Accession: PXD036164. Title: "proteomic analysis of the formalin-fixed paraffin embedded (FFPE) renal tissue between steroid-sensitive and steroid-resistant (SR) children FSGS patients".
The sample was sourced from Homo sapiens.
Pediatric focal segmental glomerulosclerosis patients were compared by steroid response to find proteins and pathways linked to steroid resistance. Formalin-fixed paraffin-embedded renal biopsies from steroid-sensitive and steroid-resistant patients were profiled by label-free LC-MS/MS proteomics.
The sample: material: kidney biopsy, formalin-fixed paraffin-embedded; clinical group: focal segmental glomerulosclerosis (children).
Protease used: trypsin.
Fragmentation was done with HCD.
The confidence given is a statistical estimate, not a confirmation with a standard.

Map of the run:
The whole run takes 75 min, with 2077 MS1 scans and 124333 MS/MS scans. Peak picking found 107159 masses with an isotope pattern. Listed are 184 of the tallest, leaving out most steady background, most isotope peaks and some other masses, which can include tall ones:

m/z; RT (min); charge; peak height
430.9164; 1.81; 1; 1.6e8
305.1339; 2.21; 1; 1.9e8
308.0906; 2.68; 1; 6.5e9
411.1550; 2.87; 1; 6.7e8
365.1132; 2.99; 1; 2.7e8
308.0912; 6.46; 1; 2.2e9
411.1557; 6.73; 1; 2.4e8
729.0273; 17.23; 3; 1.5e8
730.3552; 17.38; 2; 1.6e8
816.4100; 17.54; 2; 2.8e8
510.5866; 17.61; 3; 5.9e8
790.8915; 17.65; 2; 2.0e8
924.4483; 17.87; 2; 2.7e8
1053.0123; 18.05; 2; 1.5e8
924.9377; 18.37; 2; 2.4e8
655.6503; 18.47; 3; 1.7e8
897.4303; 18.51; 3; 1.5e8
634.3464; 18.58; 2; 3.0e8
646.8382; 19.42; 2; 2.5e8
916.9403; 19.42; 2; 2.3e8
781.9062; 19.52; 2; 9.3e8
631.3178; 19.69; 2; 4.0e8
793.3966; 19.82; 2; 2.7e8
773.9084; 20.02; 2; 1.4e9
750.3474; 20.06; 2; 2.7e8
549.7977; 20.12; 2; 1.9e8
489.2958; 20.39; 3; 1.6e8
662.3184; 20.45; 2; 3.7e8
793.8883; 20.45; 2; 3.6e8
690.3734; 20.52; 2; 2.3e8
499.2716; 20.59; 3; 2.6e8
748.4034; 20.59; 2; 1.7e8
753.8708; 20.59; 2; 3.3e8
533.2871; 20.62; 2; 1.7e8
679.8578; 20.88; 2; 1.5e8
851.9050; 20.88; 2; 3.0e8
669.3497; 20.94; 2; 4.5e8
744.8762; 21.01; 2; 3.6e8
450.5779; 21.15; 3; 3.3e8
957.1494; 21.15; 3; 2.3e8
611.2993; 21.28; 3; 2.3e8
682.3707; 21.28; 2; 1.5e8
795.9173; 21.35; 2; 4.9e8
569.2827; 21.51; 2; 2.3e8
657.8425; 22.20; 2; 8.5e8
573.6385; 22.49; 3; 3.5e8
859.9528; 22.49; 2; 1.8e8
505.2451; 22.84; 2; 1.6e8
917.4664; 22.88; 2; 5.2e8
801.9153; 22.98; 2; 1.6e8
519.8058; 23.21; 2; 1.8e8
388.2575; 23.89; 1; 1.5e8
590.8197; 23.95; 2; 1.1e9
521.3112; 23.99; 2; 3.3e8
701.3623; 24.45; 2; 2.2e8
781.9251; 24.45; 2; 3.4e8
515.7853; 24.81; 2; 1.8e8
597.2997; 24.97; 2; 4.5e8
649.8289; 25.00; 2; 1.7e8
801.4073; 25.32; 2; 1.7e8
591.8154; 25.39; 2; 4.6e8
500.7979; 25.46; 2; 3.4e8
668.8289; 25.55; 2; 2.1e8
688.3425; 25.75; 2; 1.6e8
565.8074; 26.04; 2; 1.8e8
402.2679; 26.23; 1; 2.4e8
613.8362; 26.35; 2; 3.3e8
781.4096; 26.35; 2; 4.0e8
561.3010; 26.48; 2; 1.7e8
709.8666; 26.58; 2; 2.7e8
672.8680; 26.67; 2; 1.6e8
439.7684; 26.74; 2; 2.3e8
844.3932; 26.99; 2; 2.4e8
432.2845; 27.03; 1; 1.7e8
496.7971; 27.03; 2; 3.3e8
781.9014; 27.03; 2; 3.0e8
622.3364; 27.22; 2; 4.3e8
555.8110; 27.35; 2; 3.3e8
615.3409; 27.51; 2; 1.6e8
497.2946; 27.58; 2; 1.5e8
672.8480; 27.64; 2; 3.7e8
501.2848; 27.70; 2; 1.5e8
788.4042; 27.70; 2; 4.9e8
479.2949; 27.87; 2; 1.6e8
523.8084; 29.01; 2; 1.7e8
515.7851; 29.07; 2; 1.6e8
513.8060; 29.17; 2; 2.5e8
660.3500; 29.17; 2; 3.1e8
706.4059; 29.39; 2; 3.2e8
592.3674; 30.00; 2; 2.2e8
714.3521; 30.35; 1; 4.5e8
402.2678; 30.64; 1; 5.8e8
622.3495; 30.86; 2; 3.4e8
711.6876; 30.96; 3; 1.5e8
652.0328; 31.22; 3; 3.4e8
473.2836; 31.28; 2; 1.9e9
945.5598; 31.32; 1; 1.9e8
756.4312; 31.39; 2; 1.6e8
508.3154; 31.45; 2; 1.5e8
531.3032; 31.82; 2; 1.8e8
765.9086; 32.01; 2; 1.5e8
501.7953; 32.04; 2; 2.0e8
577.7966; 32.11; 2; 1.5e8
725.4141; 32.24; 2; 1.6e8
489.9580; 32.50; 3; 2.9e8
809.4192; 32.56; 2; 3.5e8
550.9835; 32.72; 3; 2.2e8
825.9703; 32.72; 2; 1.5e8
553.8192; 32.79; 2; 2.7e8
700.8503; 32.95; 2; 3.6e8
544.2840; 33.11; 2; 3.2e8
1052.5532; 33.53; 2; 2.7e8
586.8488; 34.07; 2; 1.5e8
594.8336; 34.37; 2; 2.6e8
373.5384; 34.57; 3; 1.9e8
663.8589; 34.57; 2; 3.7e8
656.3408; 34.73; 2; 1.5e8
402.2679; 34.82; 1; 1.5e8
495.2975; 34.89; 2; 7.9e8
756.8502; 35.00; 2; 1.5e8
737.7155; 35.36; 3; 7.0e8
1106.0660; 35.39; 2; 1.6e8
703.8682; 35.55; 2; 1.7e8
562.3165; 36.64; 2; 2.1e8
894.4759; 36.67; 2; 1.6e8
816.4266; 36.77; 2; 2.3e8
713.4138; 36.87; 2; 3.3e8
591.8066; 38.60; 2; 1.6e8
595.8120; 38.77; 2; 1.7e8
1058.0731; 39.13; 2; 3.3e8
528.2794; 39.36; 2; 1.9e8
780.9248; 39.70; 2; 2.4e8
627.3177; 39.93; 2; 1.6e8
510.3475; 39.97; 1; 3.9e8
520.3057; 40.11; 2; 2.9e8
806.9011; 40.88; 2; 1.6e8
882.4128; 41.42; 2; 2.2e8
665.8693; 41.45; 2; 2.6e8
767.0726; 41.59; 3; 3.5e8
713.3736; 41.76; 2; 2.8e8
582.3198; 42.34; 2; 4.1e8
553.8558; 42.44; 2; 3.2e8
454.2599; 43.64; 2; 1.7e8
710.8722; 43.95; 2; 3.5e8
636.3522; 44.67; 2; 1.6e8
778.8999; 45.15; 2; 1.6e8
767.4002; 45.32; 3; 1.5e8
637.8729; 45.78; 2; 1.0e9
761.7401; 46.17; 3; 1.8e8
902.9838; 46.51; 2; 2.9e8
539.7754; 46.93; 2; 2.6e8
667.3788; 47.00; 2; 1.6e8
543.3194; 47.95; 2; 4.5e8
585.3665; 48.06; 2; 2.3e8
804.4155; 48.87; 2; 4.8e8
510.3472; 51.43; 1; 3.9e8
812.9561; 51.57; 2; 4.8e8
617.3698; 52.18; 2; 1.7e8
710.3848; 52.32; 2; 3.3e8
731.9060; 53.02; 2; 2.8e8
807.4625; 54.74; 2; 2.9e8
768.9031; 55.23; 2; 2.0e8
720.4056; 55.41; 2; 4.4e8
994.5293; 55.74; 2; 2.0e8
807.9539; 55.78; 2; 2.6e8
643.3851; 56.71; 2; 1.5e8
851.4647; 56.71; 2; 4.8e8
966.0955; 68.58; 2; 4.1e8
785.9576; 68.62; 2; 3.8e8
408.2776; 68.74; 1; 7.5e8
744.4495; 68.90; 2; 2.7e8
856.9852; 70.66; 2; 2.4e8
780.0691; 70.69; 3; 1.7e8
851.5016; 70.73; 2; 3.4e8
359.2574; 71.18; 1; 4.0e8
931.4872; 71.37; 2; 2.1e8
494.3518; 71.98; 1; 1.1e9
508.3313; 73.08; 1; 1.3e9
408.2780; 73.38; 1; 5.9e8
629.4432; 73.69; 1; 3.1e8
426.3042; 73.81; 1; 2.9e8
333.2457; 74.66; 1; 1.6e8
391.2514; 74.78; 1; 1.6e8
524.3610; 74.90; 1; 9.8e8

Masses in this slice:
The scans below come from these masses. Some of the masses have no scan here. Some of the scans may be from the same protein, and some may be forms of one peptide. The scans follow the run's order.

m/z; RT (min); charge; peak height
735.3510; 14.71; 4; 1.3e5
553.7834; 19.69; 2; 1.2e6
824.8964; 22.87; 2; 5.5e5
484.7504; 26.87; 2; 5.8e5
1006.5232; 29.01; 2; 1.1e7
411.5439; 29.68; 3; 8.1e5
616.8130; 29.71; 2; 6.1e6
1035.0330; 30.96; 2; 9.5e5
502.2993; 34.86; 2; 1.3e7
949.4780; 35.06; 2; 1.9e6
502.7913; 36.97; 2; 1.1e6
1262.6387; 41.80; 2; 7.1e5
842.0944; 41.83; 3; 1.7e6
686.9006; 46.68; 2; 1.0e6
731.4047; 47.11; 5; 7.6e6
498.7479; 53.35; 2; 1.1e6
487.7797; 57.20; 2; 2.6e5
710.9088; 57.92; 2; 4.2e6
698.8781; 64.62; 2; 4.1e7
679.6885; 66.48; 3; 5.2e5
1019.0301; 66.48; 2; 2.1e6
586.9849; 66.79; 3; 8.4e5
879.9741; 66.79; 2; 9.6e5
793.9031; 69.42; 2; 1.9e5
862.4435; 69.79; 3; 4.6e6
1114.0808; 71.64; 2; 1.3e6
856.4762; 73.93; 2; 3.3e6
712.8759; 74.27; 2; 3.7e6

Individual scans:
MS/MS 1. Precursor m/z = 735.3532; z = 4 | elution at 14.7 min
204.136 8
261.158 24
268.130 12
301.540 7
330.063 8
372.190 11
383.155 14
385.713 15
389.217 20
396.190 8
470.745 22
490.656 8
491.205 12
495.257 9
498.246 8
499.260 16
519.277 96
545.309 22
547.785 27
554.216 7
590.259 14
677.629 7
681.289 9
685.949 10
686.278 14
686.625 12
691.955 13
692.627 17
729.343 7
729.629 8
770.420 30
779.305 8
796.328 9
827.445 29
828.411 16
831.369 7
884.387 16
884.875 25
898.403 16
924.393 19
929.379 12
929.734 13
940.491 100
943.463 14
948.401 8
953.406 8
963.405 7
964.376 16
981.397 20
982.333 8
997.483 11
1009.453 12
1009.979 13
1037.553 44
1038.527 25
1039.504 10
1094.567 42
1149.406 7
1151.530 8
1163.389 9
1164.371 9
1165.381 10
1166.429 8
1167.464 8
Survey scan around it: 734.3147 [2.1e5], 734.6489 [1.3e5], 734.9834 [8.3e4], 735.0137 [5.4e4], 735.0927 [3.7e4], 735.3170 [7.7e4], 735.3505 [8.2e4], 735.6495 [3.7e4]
Peptide: GDMGDP(ox)GFGGEKGSSPVGPPGPPGSPGVNGQK at M+2 (unlikely); alternatively GDMGDPGFGGEKGSSPVGPP(ox)GPPGSPGVNGQK at M+2 (unlikely)
Identified fragments (top candidate): 545.309 -> y5, 940.491 -> y10, 470.745 -> y10(2+), 1037.553 -> y11, 519.277 -> y11(2+), 1094.567 -> y12, 547.785 -> y12(2+), 372.190 -> internal GGEK, 396.190 -> internal PGSPG, 495.257 -> internal PGSPGV

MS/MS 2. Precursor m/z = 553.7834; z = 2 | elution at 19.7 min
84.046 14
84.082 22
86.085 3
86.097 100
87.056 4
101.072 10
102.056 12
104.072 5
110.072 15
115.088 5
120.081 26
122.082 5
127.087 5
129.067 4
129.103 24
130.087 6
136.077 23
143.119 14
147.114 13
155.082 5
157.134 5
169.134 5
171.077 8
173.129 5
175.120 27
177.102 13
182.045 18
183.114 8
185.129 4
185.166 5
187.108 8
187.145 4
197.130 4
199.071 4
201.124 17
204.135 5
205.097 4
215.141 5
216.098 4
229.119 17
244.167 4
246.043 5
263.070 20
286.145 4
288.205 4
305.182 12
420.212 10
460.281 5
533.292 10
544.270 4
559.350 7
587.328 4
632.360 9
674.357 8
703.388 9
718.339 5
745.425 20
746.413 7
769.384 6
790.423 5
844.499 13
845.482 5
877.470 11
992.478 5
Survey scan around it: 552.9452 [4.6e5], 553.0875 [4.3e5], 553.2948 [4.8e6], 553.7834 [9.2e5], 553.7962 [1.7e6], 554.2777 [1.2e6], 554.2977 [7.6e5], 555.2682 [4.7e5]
Peptide: DM(ox)VGQ(deam)VAITR (probable)
Identified fragments: 175.120 -> y1, 460.281 -> y4, 559.350 -> y5, 745.425 -> y7, 844.499 -> y8, 263.070 -> b2, 199.071 -> b2-CH4SO, 86.097 -> immonium L/I

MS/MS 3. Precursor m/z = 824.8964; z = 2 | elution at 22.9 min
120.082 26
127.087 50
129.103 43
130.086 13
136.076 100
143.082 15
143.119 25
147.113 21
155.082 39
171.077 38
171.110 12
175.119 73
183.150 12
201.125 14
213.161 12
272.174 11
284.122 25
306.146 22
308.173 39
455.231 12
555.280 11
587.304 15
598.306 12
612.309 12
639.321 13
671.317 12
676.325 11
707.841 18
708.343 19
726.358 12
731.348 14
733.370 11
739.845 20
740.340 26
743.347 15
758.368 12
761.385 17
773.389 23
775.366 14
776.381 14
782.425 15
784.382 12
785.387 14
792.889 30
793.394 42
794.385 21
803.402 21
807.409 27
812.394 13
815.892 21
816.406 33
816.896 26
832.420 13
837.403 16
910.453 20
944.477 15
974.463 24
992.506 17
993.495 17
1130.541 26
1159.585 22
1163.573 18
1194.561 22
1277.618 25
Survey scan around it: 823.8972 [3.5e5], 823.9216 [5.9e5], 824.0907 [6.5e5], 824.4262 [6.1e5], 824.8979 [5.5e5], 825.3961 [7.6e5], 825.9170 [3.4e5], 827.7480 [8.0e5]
Peptide: VAHFGYHWSLM(ox)ER (confident)
Identified fragments: 175.119 -> y1, 837.403 -> y6, 974.463 -> y7, 1194.561 -> y9, 671.317 -> y10(2+), 739.845 -> y11(2+), 775.366 -> y12(2+), 171.110 -> b2, 308.173 -> b3, 812.394 -> b7, 1277.618 -> y10-CH4SO, 707.841 -> y11-CH4SO(2+), 794.385 -> b7-H2O, 143.119 -> a2, 815.892 -> p-H2O(2+), 120.082 -> immonium F, 136.076 -> immonium Y, 708.343 -> y11-CH4SO(2+) M+1, 740.340 -> y11(2+) M+1

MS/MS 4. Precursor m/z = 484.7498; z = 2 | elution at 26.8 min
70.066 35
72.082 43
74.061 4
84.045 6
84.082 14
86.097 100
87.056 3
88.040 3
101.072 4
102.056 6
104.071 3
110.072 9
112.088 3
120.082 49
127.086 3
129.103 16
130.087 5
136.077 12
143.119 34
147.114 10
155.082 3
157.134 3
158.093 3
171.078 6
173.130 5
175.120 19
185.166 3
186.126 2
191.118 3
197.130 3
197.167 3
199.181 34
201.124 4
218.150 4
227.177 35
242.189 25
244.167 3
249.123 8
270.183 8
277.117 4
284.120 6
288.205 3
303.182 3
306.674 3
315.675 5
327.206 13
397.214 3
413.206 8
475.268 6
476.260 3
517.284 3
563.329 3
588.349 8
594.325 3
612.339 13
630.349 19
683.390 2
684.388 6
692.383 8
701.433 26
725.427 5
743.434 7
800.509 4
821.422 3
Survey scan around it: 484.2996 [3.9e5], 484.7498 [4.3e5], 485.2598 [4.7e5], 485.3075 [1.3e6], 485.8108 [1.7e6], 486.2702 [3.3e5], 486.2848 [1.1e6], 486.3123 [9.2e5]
Peptide: FEEFLQR (probable)
Identified fragments: 175.120 -> y1, 303.182 -> y2, 563.329 -> y4, 692.383 -> y5, 821.422 -> y6, 277.117 -> b2, 158.093 -> y1-NH3, 249.123 -> a2, 84.045 -> immonium E-H2O, 86.097 -> immonium L/I, 101.072 -> immonium Q, 102.056 -> immonium E, 112.088 -> immonium R-NH3, 120.082 -> immonium F

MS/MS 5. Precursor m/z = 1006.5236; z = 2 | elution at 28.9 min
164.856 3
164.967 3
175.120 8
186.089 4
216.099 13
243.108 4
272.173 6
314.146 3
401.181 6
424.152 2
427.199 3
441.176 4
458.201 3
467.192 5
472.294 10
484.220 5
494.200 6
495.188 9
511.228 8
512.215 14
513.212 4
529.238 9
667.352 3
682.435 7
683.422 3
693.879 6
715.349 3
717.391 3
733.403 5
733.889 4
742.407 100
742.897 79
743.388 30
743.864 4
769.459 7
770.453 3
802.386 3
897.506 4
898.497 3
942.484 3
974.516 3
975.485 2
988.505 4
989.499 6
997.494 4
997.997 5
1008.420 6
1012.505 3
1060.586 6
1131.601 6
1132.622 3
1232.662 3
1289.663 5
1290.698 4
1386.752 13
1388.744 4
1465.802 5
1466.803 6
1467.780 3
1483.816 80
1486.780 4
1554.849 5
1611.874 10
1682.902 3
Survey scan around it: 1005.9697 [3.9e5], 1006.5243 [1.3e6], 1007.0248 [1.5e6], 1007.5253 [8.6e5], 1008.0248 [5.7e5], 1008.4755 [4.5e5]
Peptide: NTNAGAPPGTAYQSPLPLSR (confident)
Identified fragments: 175.120 -> y1, 472.294 -> y4, 682.435 -> y6, 769.459 -> y7, 897.506 -> y8, 1060.586 -> y9, 1131.601 -> y10, 1232.662 -> y11, 1289.663 -> y12, 1386.752 -> y13, 693.879 -> y13(2+), 1483.816 -> y14, 742.407 -> y14(2+), 1554.849 -> y15, 1611.874 -> y16, 1682.902 -> y17, 216.099 -> b2, 401.181 -> b4, 458.201 -> b5, 529.238 -> b6, 1465.802 -> y14-H2O, 733.403 -> y14-H2O(2+), 733.889 -> y14-NH3(2+), 441.176 -> b5-NH3, 511.228 -> b6-H2O, 512.215 -> b6-NH3, 997.494 -> p-H2O(2+), 997.997 -> p-NH3(2+), 186.089 -> internal NA, 243.108 -> internal NAG, 314.146 -> internal NAGA, 1466.803 -> y14-H2O M+1

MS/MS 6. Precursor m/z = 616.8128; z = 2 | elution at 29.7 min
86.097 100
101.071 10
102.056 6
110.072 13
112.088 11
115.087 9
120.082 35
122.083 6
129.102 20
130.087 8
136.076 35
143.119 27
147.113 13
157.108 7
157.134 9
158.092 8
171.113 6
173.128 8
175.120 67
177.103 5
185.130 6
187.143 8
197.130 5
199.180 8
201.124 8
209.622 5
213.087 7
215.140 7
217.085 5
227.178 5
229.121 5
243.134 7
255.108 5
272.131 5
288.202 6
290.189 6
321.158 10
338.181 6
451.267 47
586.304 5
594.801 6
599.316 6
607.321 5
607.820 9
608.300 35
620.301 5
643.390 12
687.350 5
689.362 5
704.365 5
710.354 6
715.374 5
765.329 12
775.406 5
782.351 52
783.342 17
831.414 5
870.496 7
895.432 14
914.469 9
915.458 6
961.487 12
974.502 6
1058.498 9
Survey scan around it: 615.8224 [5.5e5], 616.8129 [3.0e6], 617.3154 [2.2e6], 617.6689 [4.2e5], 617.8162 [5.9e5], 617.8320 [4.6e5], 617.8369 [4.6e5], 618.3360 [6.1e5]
Peptide: RDFTFDLYR (confident)
Identified fragments: 175.120 -> y1, 338.181 -> y2, 451.267 -> y3, 961.487 -> y7, 272.131 -> b2, 782.351 -> b6, 895.432 -> b7, 1058.498 -> b8, 157.108 -> y1-H2O, 158.092 -> y1-NH3, 321.158 -> y2-NH3, 255.108 -> b2-NH3, 765.329 -> b6-NH3, 608.300 -> p-NH3(2+), 201.124 -> internal DL-CO, 229.121 -> internal DL, 86.097 -> immonium L/I, 112.088 -> immonium R-NH3, 120.082 -> immonium F, 136.076 -> immonium Y

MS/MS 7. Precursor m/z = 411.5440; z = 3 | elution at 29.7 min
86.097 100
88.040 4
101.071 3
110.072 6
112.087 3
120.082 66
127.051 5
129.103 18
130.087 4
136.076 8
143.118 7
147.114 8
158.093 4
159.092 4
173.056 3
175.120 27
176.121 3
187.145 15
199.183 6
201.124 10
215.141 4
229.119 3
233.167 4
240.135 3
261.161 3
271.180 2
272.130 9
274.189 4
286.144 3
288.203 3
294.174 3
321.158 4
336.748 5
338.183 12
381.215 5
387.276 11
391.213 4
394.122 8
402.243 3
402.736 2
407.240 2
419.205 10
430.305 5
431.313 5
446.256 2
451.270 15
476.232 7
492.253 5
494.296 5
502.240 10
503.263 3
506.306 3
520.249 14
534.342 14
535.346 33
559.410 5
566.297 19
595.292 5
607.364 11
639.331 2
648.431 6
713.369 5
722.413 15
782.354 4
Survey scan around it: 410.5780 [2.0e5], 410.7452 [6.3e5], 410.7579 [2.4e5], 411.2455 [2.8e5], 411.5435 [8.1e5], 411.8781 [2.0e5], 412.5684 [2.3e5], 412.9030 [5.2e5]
The same neutral mass as scan 6, in a different charge state and at about the same time. Recurring here: that scan's b2, b6, y1, y2 and y3.
Peptide: RDFTFDLYR (confident)
Identified fragments: 175.120 -> y1, 338.183 -> y2, 451.270 -> y3, 566.297 -> y4, 713.369 -> y5, 272.130 -> b2, 419.205 -> b3, 520.249 -> b4, 782.354 -> b6, 158.093 -> y1-NH3, 321.158 -> y2-NH3, 502.240 -> b4-H2O, 391.213 -> a3, 201.124 -> internal DL-CO, 229.119 -> internal DL, 86.097 -> immonium L/I, 88.040 -> immonium D, 112.087 -> immonium R-NH3, 120.082 -> immonium F, 136.076 -> immonium Y, 176.121 -> y1 M+1

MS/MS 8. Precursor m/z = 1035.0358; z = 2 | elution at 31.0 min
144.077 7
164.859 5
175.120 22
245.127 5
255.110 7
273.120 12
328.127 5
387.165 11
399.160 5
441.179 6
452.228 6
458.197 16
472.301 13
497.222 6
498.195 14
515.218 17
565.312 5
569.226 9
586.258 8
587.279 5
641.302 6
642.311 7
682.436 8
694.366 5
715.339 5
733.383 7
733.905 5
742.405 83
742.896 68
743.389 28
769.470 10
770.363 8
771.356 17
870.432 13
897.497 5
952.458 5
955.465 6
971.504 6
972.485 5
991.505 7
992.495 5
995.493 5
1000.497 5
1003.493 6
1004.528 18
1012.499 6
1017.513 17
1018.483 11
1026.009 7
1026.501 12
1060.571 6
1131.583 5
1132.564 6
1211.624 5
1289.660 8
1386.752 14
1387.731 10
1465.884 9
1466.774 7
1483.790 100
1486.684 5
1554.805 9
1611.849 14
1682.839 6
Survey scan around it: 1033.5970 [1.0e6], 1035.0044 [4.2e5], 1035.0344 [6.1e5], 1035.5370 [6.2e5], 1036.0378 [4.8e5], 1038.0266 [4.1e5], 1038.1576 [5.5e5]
Peptide: (cam)-NTNAGAPPGTAYQSPLPLSR (unlikely)
Identified fragments: 175.120 -> y1, 682.436 -> y6, 769.470 -> y7, 1060.571 -> y9, 1289.660 -> y12, 1386.752 -> y13, 1483.790 -> y14, 742.405 -> y14(2+), 1554.805 -> y15, 1611.849 -> y16, 273.120 -> b2, 387.165 -> b3, 458.197 -> b4, 515.218 -> b5, 586.258 -> b6, 1466.774 -> y14-NH3, 733.383 -> y14-H2O(2+), 255.110 -> b2-H2O, 441.179 -> b4-NH3, 498.195 -> b5-NH3, 569.226 -> b6-NH3, 144.077 -> a1, 245.127 -> a2, 1026.009 -> p-H2O(2+), 1026.501 -> p-NH3(2+), 587.279 -> internal PPGTAY

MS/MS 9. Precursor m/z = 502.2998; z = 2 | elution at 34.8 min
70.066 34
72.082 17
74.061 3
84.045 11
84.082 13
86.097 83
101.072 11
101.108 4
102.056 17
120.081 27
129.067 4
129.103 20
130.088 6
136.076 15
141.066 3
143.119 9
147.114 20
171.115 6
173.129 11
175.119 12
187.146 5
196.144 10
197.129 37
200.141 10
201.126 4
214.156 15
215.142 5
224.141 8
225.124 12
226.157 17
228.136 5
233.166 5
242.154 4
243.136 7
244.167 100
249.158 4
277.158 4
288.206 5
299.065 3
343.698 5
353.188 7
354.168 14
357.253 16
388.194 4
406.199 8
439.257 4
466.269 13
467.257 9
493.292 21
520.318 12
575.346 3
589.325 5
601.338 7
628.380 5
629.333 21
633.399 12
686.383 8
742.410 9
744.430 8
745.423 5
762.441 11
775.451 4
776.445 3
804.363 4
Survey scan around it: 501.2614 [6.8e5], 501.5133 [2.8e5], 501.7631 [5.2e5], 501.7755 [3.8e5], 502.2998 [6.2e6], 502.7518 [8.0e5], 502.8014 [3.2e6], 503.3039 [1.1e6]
Peptide: QLELYLPK (confident)
Identified fragments: 147.114 -> y1, 244.167 -> y2, 357.253 -> y3, 520.318 -> y4, 633.399 -> y5, 762.441 -> y6, 242.154 -> b2, 129.103 -> y1-H2O, 130.088 -> y1-NH3, 226.157 -> y2-H2O, 744.430 -> y6-H2O, 745.423 -> y6-NH3, 224.141 -> b2-H2O, 225.124 -> b2-NH3, 353.188 -> b3-H2O, 354.168 -> b3-NH3, 466.269 -> b4-H2O, 467.257 -> b4-NH3, 629.333 -> b5-H2O, 742.410 -> b6-H2O, 101.072 -> a1, 214.156 -> a2, 493.292 -> p-H2O(2+), 215.142 -> internal LE-CO, 243.136 -> internal LE, 277.158 -> internal LY, 406.199 -> internal ELY, 70.066 -> immonium P, 84.045 -> immonium E-H2O, 84.082 -> immonium K-NH3, 86.097 -> immonium L/I, 101.108 -> immonium K, 102.056 -> immonium E, 136.076 -> immonium Y

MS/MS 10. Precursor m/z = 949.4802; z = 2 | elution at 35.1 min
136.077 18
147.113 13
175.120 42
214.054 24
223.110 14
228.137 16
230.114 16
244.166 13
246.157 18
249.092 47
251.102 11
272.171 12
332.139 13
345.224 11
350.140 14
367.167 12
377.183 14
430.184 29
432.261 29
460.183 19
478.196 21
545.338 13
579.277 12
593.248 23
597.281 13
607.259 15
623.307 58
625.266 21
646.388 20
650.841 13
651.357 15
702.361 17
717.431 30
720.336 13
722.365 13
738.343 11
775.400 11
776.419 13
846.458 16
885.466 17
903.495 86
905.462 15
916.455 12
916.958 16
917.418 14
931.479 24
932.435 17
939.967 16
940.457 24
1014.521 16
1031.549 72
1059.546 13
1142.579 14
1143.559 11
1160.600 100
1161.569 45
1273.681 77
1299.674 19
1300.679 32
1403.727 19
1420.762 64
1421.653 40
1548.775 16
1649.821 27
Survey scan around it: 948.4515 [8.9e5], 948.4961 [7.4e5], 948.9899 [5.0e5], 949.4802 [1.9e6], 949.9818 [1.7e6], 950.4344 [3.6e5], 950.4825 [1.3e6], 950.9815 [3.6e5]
Peptide: TM(ox)TQFLEQGEATLSVAR (confident)
Identified fragments: 175.120 -> y1, 246.157 -> y2, 345.224 -> y3, 432.261 -> y4, 545.338 -> y5, 646.388 -> y6, 717.431 -> y7, 846.458 -> y8, 903.495 -> y9, 1031.549 -> y10, 1160.600 -> y11, 1273.681 -> y12, 1420.762 -> y13, 1548.775 -> y14, 1649.821 -> y15, 249.092 -> b2, 350.140 -> b3, 478.196 -> b4, 625.266 -> b5, 738.343 -> b6, 885.466 -> y9-H2O, 1014.521 -> y10-NH3, 1142.579 -> y11-H2O, 1143.559 -> y11-NH3, 1403.727 -> y13-NH3, 702.361 -> y13-NH3(2+), 460.183 -> b4-H2O, 607.259 -> b5-H2O, 720.336 -> b6-H2O, 940.457 -> p-H2O(2+), 230.114 -> internal TQ, 377.183 -> internal TQF

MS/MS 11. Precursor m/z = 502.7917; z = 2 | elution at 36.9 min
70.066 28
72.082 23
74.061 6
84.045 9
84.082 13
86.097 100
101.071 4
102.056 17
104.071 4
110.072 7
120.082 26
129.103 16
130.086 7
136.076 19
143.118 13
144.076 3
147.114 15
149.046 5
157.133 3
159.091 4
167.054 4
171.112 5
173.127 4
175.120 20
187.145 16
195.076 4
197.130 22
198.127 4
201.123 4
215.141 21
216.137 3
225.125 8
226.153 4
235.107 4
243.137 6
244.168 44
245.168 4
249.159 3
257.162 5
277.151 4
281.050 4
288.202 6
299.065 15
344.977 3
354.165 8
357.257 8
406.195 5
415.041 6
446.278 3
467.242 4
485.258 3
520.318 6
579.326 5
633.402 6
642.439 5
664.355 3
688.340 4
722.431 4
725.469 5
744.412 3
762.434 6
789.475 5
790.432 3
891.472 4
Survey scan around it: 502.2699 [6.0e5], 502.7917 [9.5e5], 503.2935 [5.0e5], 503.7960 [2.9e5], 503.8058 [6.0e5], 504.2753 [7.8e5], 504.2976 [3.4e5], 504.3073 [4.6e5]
Compared with scan 9, this peptide measures about 0.98 Da heavier. The peaks in common include that scan's y1, y2, y3, y4, y5 and y6. Moved by the same mass: scan 9's b2 to 243.137.
Peptide: Q(deam)LELYLPK (confident)
Identified fragments: 147.114 -> y1, 244.168 -> y2, 357.257 -> y3, 520.318 -> y4, 633.402 -> y5, 762.434 -> y6, 243.137 -> b2, 485.258 -> b4, 129.103 -> y1-H2O, 130.086 -> y1-NH3, 225.125 -> b2-H2O, 354.165 -> b3-H2O, 102.056 -> a1, 215.141 -> a2, 70.066 -> immonium P, 84.045 -> immonium E-H2O, 84.082 -> immonium K-NH3, 86.097 -> immonium L/I, 136.076 -> immonium Y

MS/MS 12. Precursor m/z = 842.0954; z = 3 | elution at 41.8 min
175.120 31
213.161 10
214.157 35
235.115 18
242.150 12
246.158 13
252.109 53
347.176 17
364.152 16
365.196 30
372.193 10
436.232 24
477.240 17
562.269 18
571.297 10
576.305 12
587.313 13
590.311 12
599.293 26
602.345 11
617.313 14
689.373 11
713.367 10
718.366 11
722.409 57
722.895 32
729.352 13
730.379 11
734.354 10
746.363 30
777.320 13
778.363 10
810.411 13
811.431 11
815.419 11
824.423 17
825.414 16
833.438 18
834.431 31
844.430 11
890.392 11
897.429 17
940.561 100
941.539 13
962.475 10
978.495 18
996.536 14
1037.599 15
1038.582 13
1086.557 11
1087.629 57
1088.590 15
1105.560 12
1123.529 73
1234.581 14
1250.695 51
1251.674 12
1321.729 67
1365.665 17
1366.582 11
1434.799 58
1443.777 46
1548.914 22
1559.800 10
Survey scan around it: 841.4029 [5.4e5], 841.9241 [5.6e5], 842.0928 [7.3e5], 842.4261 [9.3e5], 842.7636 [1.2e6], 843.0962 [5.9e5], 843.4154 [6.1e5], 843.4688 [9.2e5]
Peptide: YAELLVSQGVVNQPEYEEEISK (probable)
Identified fragments: 734.354 -> y6, 897.429 -> y7, 1123.529 -> y9, 562.269 -> y9(2+), 235.115 -> b2, 364.152 -> b3, 477.240 -> b4, 590.311 -> b5, 587.313 -> y5-H2O, 1234.581 -> y10-NH3

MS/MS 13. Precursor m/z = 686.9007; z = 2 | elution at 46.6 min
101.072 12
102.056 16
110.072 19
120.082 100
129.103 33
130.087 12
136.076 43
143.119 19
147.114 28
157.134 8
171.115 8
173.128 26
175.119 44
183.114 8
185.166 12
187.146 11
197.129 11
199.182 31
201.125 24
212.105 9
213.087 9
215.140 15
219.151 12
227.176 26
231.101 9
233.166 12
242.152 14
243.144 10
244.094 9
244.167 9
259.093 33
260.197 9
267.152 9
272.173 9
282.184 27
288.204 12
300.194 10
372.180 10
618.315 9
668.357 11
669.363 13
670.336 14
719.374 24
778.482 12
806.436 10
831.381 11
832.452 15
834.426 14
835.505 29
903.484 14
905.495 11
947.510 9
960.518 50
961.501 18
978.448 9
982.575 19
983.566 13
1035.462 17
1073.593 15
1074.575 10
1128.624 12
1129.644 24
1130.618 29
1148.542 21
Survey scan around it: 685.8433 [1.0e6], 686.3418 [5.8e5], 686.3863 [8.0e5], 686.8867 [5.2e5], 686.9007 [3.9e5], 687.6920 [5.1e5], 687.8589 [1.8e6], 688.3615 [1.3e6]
Peptide: LSVLGAITSVQQ(deam)R (possible); alternatively LSVLGAITSVQ(deam)QR (unlikely)
Identified fragments (top candidate): 175.119 -> y1, 618.315 -> y5, 719.374 -> y6, 832.452 -> y7, 903.484 -> y8, 960.518 -> y9, 1073.593 -> y10, 201.125 -> b2, 300.194 -> b3, 183.114 -> b2-H2O, 282.184 -> b3-H2O, 173.128 -> a2, 242.152 -> internal LGA, 101.072 -> immonium Q

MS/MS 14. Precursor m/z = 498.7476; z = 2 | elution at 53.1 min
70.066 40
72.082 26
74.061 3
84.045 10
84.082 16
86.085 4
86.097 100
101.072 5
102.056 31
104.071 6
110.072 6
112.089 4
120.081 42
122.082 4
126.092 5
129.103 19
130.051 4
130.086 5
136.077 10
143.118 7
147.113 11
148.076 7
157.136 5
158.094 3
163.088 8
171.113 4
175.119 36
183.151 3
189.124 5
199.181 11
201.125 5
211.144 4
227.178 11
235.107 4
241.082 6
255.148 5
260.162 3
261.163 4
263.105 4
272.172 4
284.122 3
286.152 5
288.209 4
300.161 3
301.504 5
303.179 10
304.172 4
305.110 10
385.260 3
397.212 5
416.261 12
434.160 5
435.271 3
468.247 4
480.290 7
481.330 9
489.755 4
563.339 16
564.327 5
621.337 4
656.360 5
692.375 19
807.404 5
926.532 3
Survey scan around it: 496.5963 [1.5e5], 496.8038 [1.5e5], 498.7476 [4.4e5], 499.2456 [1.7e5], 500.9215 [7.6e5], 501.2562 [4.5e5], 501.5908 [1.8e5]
Compared with scan 4, this peptide measures about 28.00 Da heavier. Shared peaks include scan 4's y1, y2, y4 and y5. Shifted by that mass: scan 4's b2 to 305.110.
Peptide: (fo)-FEEFLQR (probable)
Identified fragments: 175.119 -> y1, 303.179 -> y2, 416.261 -> y3, 563.339 -> y4, 692.375 -> y5, 305.110 -> b2, 434.160 -> b3, 158.094 -> y1-NH3, 286.152 -> y2-NH3, 148.076 -> a1, 261.163 -> internal FL, 84.045 -> immonium E-H2O, 86.097 -> immonium L/I, 101.072 -> immonium Q, 102.056 -> immonium E, 112.089 -> immonium R-NH3, 120.081 -> immonium F

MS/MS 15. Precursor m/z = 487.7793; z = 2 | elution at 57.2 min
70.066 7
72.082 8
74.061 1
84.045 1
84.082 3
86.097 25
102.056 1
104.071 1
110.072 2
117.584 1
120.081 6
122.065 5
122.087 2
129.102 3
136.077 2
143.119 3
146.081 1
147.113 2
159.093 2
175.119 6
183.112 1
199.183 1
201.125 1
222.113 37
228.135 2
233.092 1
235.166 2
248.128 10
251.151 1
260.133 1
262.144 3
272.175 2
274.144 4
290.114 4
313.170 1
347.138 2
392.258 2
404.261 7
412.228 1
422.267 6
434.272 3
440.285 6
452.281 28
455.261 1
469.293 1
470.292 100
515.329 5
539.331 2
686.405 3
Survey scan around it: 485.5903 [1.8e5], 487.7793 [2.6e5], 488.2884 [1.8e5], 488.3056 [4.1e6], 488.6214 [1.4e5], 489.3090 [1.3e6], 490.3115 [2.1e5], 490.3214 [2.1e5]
Peptide: (fo)-GFGGIGGILR (possible)
Identified fragments: 175.119 -> y1, 515.329 -> y5, 233.092 -> b2, 290.114 -> b3, 347.138 -> b4, 86.097 -> immonium L/I, 120.081 -> immonium F

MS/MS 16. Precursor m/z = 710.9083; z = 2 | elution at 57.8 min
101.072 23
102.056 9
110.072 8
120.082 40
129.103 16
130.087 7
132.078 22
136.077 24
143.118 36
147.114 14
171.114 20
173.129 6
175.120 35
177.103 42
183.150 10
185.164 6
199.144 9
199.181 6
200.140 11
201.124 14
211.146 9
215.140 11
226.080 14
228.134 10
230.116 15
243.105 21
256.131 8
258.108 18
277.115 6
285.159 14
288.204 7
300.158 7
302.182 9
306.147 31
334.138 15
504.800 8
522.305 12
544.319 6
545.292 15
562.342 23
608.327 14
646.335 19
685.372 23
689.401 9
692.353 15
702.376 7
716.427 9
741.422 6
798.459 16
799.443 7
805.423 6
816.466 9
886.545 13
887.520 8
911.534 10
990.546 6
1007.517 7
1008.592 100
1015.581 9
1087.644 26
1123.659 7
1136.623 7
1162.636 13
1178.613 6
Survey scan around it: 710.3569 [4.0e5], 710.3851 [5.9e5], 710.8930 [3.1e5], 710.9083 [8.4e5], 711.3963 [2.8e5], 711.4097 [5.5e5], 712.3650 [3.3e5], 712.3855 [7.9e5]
Peptide: GINQPIIYSIFR (confident)
Identified fragments: 175.120 -> y1, 522.305 -> y4, 685.372 -> y5, 798.459 -> y6, 911.534 -> y7, 1008.592 -> y8, 504.800 -> y8(2+), 171.114 -> b2, 285.159 -> b3, 143.118 -> a2, 101.072 -> immonium Q, 120.082 -> immonium F, 136.077 -> immonium Y

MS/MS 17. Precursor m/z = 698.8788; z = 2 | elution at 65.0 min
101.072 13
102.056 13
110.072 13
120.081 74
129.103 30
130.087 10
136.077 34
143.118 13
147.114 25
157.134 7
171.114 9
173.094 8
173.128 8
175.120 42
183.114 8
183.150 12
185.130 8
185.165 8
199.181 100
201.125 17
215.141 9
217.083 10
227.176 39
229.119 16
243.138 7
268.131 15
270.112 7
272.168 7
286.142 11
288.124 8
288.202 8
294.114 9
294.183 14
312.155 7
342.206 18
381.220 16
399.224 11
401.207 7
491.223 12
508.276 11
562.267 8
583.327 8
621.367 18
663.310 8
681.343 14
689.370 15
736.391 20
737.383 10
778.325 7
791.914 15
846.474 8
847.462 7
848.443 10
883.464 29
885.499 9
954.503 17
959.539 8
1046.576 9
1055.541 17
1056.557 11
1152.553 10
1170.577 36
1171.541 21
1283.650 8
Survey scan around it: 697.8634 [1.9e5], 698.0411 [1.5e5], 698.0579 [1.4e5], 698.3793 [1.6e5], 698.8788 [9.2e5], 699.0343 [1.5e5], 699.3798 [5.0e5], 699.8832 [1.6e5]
Peptide: LLDTAFDLDVFK (confident)
Identified fragments: 147.114 -> y1, 294.183 -> y2, 508.276 -> y4, 621.367 -> y5, 736.391 -> y6, 883.464 -> y7, 954.503 -> y8, 1055.541 -> y9, 1170.577 -> y10, 1283.650 -> y11, 227.176 -> b2, 342.206 -> b3, 129.103 -> y1-H2O, 130.087 -> y1-NH3, 1152.553 -> y10-H2O, 199.181 -> a2, 173.094 -> internal TA, 201.125 -> internal LD-CO, 217.083 -> internal DT, 229.119 -> internal LD, 401.207 -> internal LDTA, 120.081 -> immonium F

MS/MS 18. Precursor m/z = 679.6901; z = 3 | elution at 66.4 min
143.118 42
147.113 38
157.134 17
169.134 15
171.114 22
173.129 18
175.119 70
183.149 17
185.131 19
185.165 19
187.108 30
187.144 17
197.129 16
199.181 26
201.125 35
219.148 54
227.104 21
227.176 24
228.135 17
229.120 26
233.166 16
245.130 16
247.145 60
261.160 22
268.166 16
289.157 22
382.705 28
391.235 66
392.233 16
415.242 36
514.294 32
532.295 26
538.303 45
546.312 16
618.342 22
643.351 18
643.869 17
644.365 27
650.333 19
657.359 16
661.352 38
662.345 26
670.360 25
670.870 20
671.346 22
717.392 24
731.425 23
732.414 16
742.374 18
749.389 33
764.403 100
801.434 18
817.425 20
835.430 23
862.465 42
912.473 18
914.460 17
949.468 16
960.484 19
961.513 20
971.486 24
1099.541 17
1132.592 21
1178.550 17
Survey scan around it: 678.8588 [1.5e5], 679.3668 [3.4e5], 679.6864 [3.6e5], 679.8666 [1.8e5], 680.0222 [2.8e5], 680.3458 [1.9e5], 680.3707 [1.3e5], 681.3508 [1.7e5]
Peptide: VFVSVLDVNDNAPEFPFK (probable)
Identified fragments: 147.113 -> y1, 391.235 -> y3, 538.303 -> y4, 764.403 -> y6, 382.705 -> y6(2+), 835.430 -> y7, 949.468 -> y8, 1178.550 -> y10, 247.145 -> b2, 817.425 -> y7-H2O, 960.484 -> y17-H2O(2+), 415.242 -> b4-H2O, 219.148 -> a2

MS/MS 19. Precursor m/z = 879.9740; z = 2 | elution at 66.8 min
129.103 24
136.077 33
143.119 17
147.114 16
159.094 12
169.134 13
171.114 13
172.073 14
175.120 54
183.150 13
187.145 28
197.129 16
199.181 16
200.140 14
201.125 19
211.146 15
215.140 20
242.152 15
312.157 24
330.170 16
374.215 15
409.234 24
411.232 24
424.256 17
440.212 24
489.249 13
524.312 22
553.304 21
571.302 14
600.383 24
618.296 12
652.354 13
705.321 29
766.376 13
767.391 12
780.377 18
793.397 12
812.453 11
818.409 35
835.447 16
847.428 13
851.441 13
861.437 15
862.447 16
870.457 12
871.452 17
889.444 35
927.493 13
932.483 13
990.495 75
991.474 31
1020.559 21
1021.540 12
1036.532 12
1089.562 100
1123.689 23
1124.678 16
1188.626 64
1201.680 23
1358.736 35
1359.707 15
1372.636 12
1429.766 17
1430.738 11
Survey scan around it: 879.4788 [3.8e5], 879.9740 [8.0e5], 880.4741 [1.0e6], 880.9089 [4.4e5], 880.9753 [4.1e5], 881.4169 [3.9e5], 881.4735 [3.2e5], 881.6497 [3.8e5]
Peptide: ESIAGLVVTAISEDAQR (confident)
Identified fragments: 175.120 -> y1, 374.215 -> y3, 489.249 -> y4, 618.296 -> y5, 705.321 -> y6, 818.409 -> y7, 889.444 -> y8, 990.495 -> y9, 1089.562 -> y10, 1188.626 -> y11, 1358.736 -> y13, 1429.766 -> y14, 330.170 -> b3, 571.302 -> b6, 312.157 -> b3-H2O, 440.212 -> b5-H2O, 553.304 -> b6-H2O, 871.452 -> p-NH3(2+), 143.119 -> internal GL-CO, 171.114 -> internal GL, 201.125 -> internal SI, 242.152 -> internal IAG

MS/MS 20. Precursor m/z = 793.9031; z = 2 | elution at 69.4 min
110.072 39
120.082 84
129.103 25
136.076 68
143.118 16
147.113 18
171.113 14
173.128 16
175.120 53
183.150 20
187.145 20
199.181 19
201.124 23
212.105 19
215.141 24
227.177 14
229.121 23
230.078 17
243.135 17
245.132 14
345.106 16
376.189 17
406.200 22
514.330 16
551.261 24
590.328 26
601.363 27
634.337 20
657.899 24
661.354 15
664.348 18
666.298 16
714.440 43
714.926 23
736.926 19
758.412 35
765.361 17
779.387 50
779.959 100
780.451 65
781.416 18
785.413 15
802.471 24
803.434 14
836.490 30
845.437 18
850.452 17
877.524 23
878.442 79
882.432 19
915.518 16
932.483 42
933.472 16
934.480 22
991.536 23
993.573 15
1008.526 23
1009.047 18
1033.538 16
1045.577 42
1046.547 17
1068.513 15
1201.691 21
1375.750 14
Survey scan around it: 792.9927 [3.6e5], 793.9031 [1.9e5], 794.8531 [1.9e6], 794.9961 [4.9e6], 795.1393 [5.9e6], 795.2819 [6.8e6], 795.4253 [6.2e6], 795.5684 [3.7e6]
Peptide: (fo)-TLYLADTFPTNFR (possible)
Identified fragments: 175.120 -> y1, 634.337 -> y5, 781.416 -> y6, 882.432 -> y7, 1068.513 -> y9, 243.135 -> b2, 406.200 -> b3, 590.328 -> b5, 215.141 -> a2, 120.082 -> immonium F, 136.076 -> immonium Y

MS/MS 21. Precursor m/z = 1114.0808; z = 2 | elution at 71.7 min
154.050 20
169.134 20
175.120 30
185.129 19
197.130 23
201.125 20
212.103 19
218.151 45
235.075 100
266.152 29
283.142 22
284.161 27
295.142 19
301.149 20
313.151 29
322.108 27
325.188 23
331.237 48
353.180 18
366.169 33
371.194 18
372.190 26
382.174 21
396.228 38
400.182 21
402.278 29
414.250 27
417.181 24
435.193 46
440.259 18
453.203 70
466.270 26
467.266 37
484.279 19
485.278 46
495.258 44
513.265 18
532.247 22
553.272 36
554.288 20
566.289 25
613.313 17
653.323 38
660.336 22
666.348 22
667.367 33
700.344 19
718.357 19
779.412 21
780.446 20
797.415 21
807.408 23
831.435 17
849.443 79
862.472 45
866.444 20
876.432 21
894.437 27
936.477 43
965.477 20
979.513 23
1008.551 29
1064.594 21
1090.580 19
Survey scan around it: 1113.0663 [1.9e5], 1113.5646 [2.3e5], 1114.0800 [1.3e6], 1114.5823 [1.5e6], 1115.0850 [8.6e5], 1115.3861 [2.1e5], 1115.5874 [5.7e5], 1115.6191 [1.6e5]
Peptide: ALASAAPSQSIFFSPVSISM(ox)SL (probable)
Identified fragments: 366.169 -> y3, 453.203 -> y4, 566.289 -> y5, 653.323 -> y6, 849.443 -> y8, 936.477 -> y9, 185.129 -> b2, 485.278 -> b6, 797.415 -> b9, 201.125 -> y2-H2O, 435.193 -> y4-H2O, 831.435 -> y8-H2O, 325.188 -> b4-H2O, 396.228 -> b5-H2O, 467.266 -> b6-H2O, 779.412 -> b9-H2O, 866.444 -> b10-H2O, 266.152 -> internal SPV-H2O, 284.161 -> internal SPV, 295.142 -> internal PSQ-H2O, 301.149 -> internal ASAA, 313.151 -> internal PSQ, 322.108 -> internal SM(ox)S, 371.194 -> internal SPVS, 400.182 -> internal PSQS, 484.279 -> internal PVSIS, 660.336 -> internal PSQSIF

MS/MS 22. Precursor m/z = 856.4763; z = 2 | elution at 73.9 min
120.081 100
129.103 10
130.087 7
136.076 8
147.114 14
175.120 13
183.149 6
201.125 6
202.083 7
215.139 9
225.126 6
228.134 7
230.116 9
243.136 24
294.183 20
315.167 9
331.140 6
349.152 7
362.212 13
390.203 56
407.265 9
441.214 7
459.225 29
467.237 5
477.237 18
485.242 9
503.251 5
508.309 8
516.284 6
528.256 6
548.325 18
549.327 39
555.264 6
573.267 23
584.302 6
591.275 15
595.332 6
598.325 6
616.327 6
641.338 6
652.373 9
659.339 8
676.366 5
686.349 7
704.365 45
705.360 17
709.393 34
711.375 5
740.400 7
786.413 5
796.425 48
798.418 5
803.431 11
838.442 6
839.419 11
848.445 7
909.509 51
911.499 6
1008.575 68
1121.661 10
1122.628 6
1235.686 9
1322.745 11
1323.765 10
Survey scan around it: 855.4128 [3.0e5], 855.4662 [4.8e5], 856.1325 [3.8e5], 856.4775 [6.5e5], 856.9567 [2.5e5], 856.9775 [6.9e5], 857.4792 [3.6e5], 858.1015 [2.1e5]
Peptide: (fo)-TLFSNIVLSGGSTLFK (probable)
Identified fragments: 147.114 -> y1, 294.183 -> y2, 407.265 -> y3, 508.309 -> y4, 652.373 -> y6, 709.393 -> y7, 796.425 -> y8, 909.509 -> y9, 1008.575 -> y10, 1121.661 -> y11, 1322.745 -> y13, 243.136 -> b2, 390.203 -> b3, 477.237 -> b4, 591.275 -> b5, 704.365 -> b6, 803.431 -> b7, 129.103 -> y1-H2O, 130.087 -> y1-NH3, 225.126 -> b2-H2O, 459.225 -> b4-H2O, 573.267 -> b5-H2O, 686.349 -> b6-H2O, 786.413 -> b7-NH3, 215.139 -> a2, 362.212 -> a3, 676.366 -> a6, 201.125 -> internal LS, 202.083 -> internal SN, 228.134 -> internal NI, 315.167 -> internal SNI, 331.140 -> internal FSN-H2O, 349.152 -> internal FSN, 120.081 -> immonium F

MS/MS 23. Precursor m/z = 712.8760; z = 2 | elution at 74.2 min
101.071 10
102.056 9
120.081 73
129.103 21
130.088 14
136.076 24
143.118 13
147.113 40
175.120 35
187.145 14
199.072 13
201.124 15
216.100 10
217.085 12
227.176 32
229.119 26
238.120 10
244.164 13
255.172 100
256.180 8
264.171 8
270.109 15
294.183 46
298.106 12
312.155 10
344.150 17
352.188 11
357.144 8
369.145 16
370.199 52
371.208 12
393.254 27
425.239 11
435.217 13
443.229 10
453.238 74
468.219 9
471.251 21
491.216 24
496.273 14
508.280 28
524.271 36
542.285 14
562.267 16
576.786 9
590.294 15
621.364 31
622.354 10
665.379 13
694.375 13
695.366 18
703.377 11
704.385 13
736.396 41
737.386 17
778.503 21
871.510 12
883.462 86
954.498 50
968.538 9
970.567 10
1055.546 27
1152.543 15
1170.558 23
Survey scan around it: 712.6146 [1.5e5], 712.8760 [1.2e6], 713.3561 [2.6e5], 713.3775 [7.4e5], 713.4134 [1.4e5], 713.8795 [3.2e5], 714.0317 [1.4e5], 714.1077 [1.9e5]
Relative to scan 17, the neutral mass is about 27.99 Da heavier. The peaks in common include scan 17's y1, y2, y4, y5, y6, y7, y8 and y9. Moved by the same mass: scan 17's b2 to 255.172, b3 to 370.199.
Peptide: (fo)-LLDTAFDLDVFK (probable)
Identified fragments: 147.113 -> y1, 294.183 -> y2, 393.254 -> y3, 508.280 -> y4, 621.364 -> y5, 736.396 -> y6, 883.462 -> y7, 954.498 -> y8, 1055.546 -> y9, 255.172 -> b2, 370.199 -> b3, 471.251 -> b4, 542.285 -> b5, 129.103 -> y1-H2O, 130.088 -> y1-NH3, 576.786 -> y10-H2O(2+), 352.188 -> b3-H2O, 453.238 -> b4-H2O, 524.271 -> b5-H2O, 227.176 -> a2, 199.072 -> internal DT-H2O, 201.124 -> internal LD-CO, 217.085 -> internal DT, 229.119 -> internal LD, 344.150 -> internal DLD, 491.216 -> internal FDLD, 120.081 -> immonium F

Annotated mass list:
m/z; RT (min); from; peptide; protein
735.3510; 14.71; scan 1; GDMGDP(ox)GFGGEKGSSPVGPPGPPGSPGVNGQK at M+2 (only a guess); COL4A4, if the peptide is right
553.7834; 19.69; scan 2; DM(ox)VGQ(deam)VAITR; OGDH
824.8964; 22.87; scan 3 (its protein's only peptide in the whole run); VAHFGYHWSLM(ox)ER; NDUFA1 (rests on one peptide)
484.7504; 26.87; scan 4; FEEFLQR; OGDH
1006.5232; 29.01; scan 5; NTNAGAPPGTAYQSPLPLSR; OGDH
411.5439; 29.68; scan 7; RDFTFDLYR; SERPINA5
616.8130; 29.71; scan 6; RDFTFDLYR; SERPINA5
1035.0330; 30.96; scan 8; (cam)-NTNAGAPPGTAYQSPLPLSR (only a guess); OGDH, if the peptide is right
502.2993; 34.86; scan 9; QLELYLPK; SERPINA5
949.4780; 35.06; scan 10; TM(ox)TQFLEQGEATLSVAR; FAHD2A (or a close relative)
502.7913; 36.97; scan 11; Q(deam)LELYLPK; SERPINA5
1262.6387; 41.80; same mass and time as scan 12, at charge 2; YAELLVSQGVVNQPEYEEEISK; OGDH
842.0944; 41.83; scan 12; YAELLVSQGVVNQPEYEEEISK; OGDH
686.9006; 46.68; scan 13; LSVLGAITSVQQ(deam)R (site uncertain); ETF1
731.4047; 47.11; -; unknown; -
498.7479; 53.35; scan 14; (fo)-FEEFLQR; OGDH
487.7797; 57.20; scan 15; (fo)-GFGGIGGILR (uncertain); ETF1, if the peptide is right
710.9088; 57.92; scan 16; GINQPIIYSIFR; CDHR5
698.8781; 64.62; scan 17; LLDTAFDLDVFK; OGDH
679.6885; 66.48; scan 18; VFVSVLDVNDNAPEFPFK; CDHR5
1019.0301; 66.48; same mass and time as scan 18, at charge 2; VFVSVLDVNDNAPEFPFK; CDHR5
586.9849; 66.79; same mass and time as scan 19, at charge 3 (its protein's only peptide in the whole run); ESIAGLVVTAISEDAQR; TMEM252 (rests on one peptide)
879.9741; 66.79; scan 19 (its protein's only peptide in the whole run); ESIAGLVVTAISEDAQR; TMEM252 (rests on one peptide)
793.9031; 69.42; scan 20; (fo)-TLYLADTFPTNFR (uncertain); SERPINA5, if the peptide is right
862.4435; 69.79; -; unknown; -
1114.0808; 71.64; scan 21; ALASAAPSQSIFFSPVSISM(ox)SL; SERPINA5
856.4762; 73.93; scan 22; (fo)-TLFSNIVLSGGSTLFK; ACTR1A
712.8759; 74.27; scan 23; (fo)-LLDTAFDLDVFK; OGDH

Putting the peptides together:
- Scans 2, 4, 5, 12, 14, 17 and 23: 5 peptides of 2-oxoglutarate dehydrogenase complex component E1 (OGDH, Q02218). These scans cover residues 82-101, 264-270, 540-561, 920-929 and 1009-1020 of its 1023 residues. Scan 8 may belong here too.
- Scans 6, 7, 9, 11 and 21: 3 peptides of Plasma serine protease inhibitor (SERPINA5, P05154). These scans cover residues 46-76 and 298-305 of its 406 residues. Scan 20 may belong here too.
- Scans 16 and 18: 2 peptides of Cadherin-related family member 5 (CDHR5, Q9HBB8). These scans cover residues 110-127 and 282-293 of its 845 residues.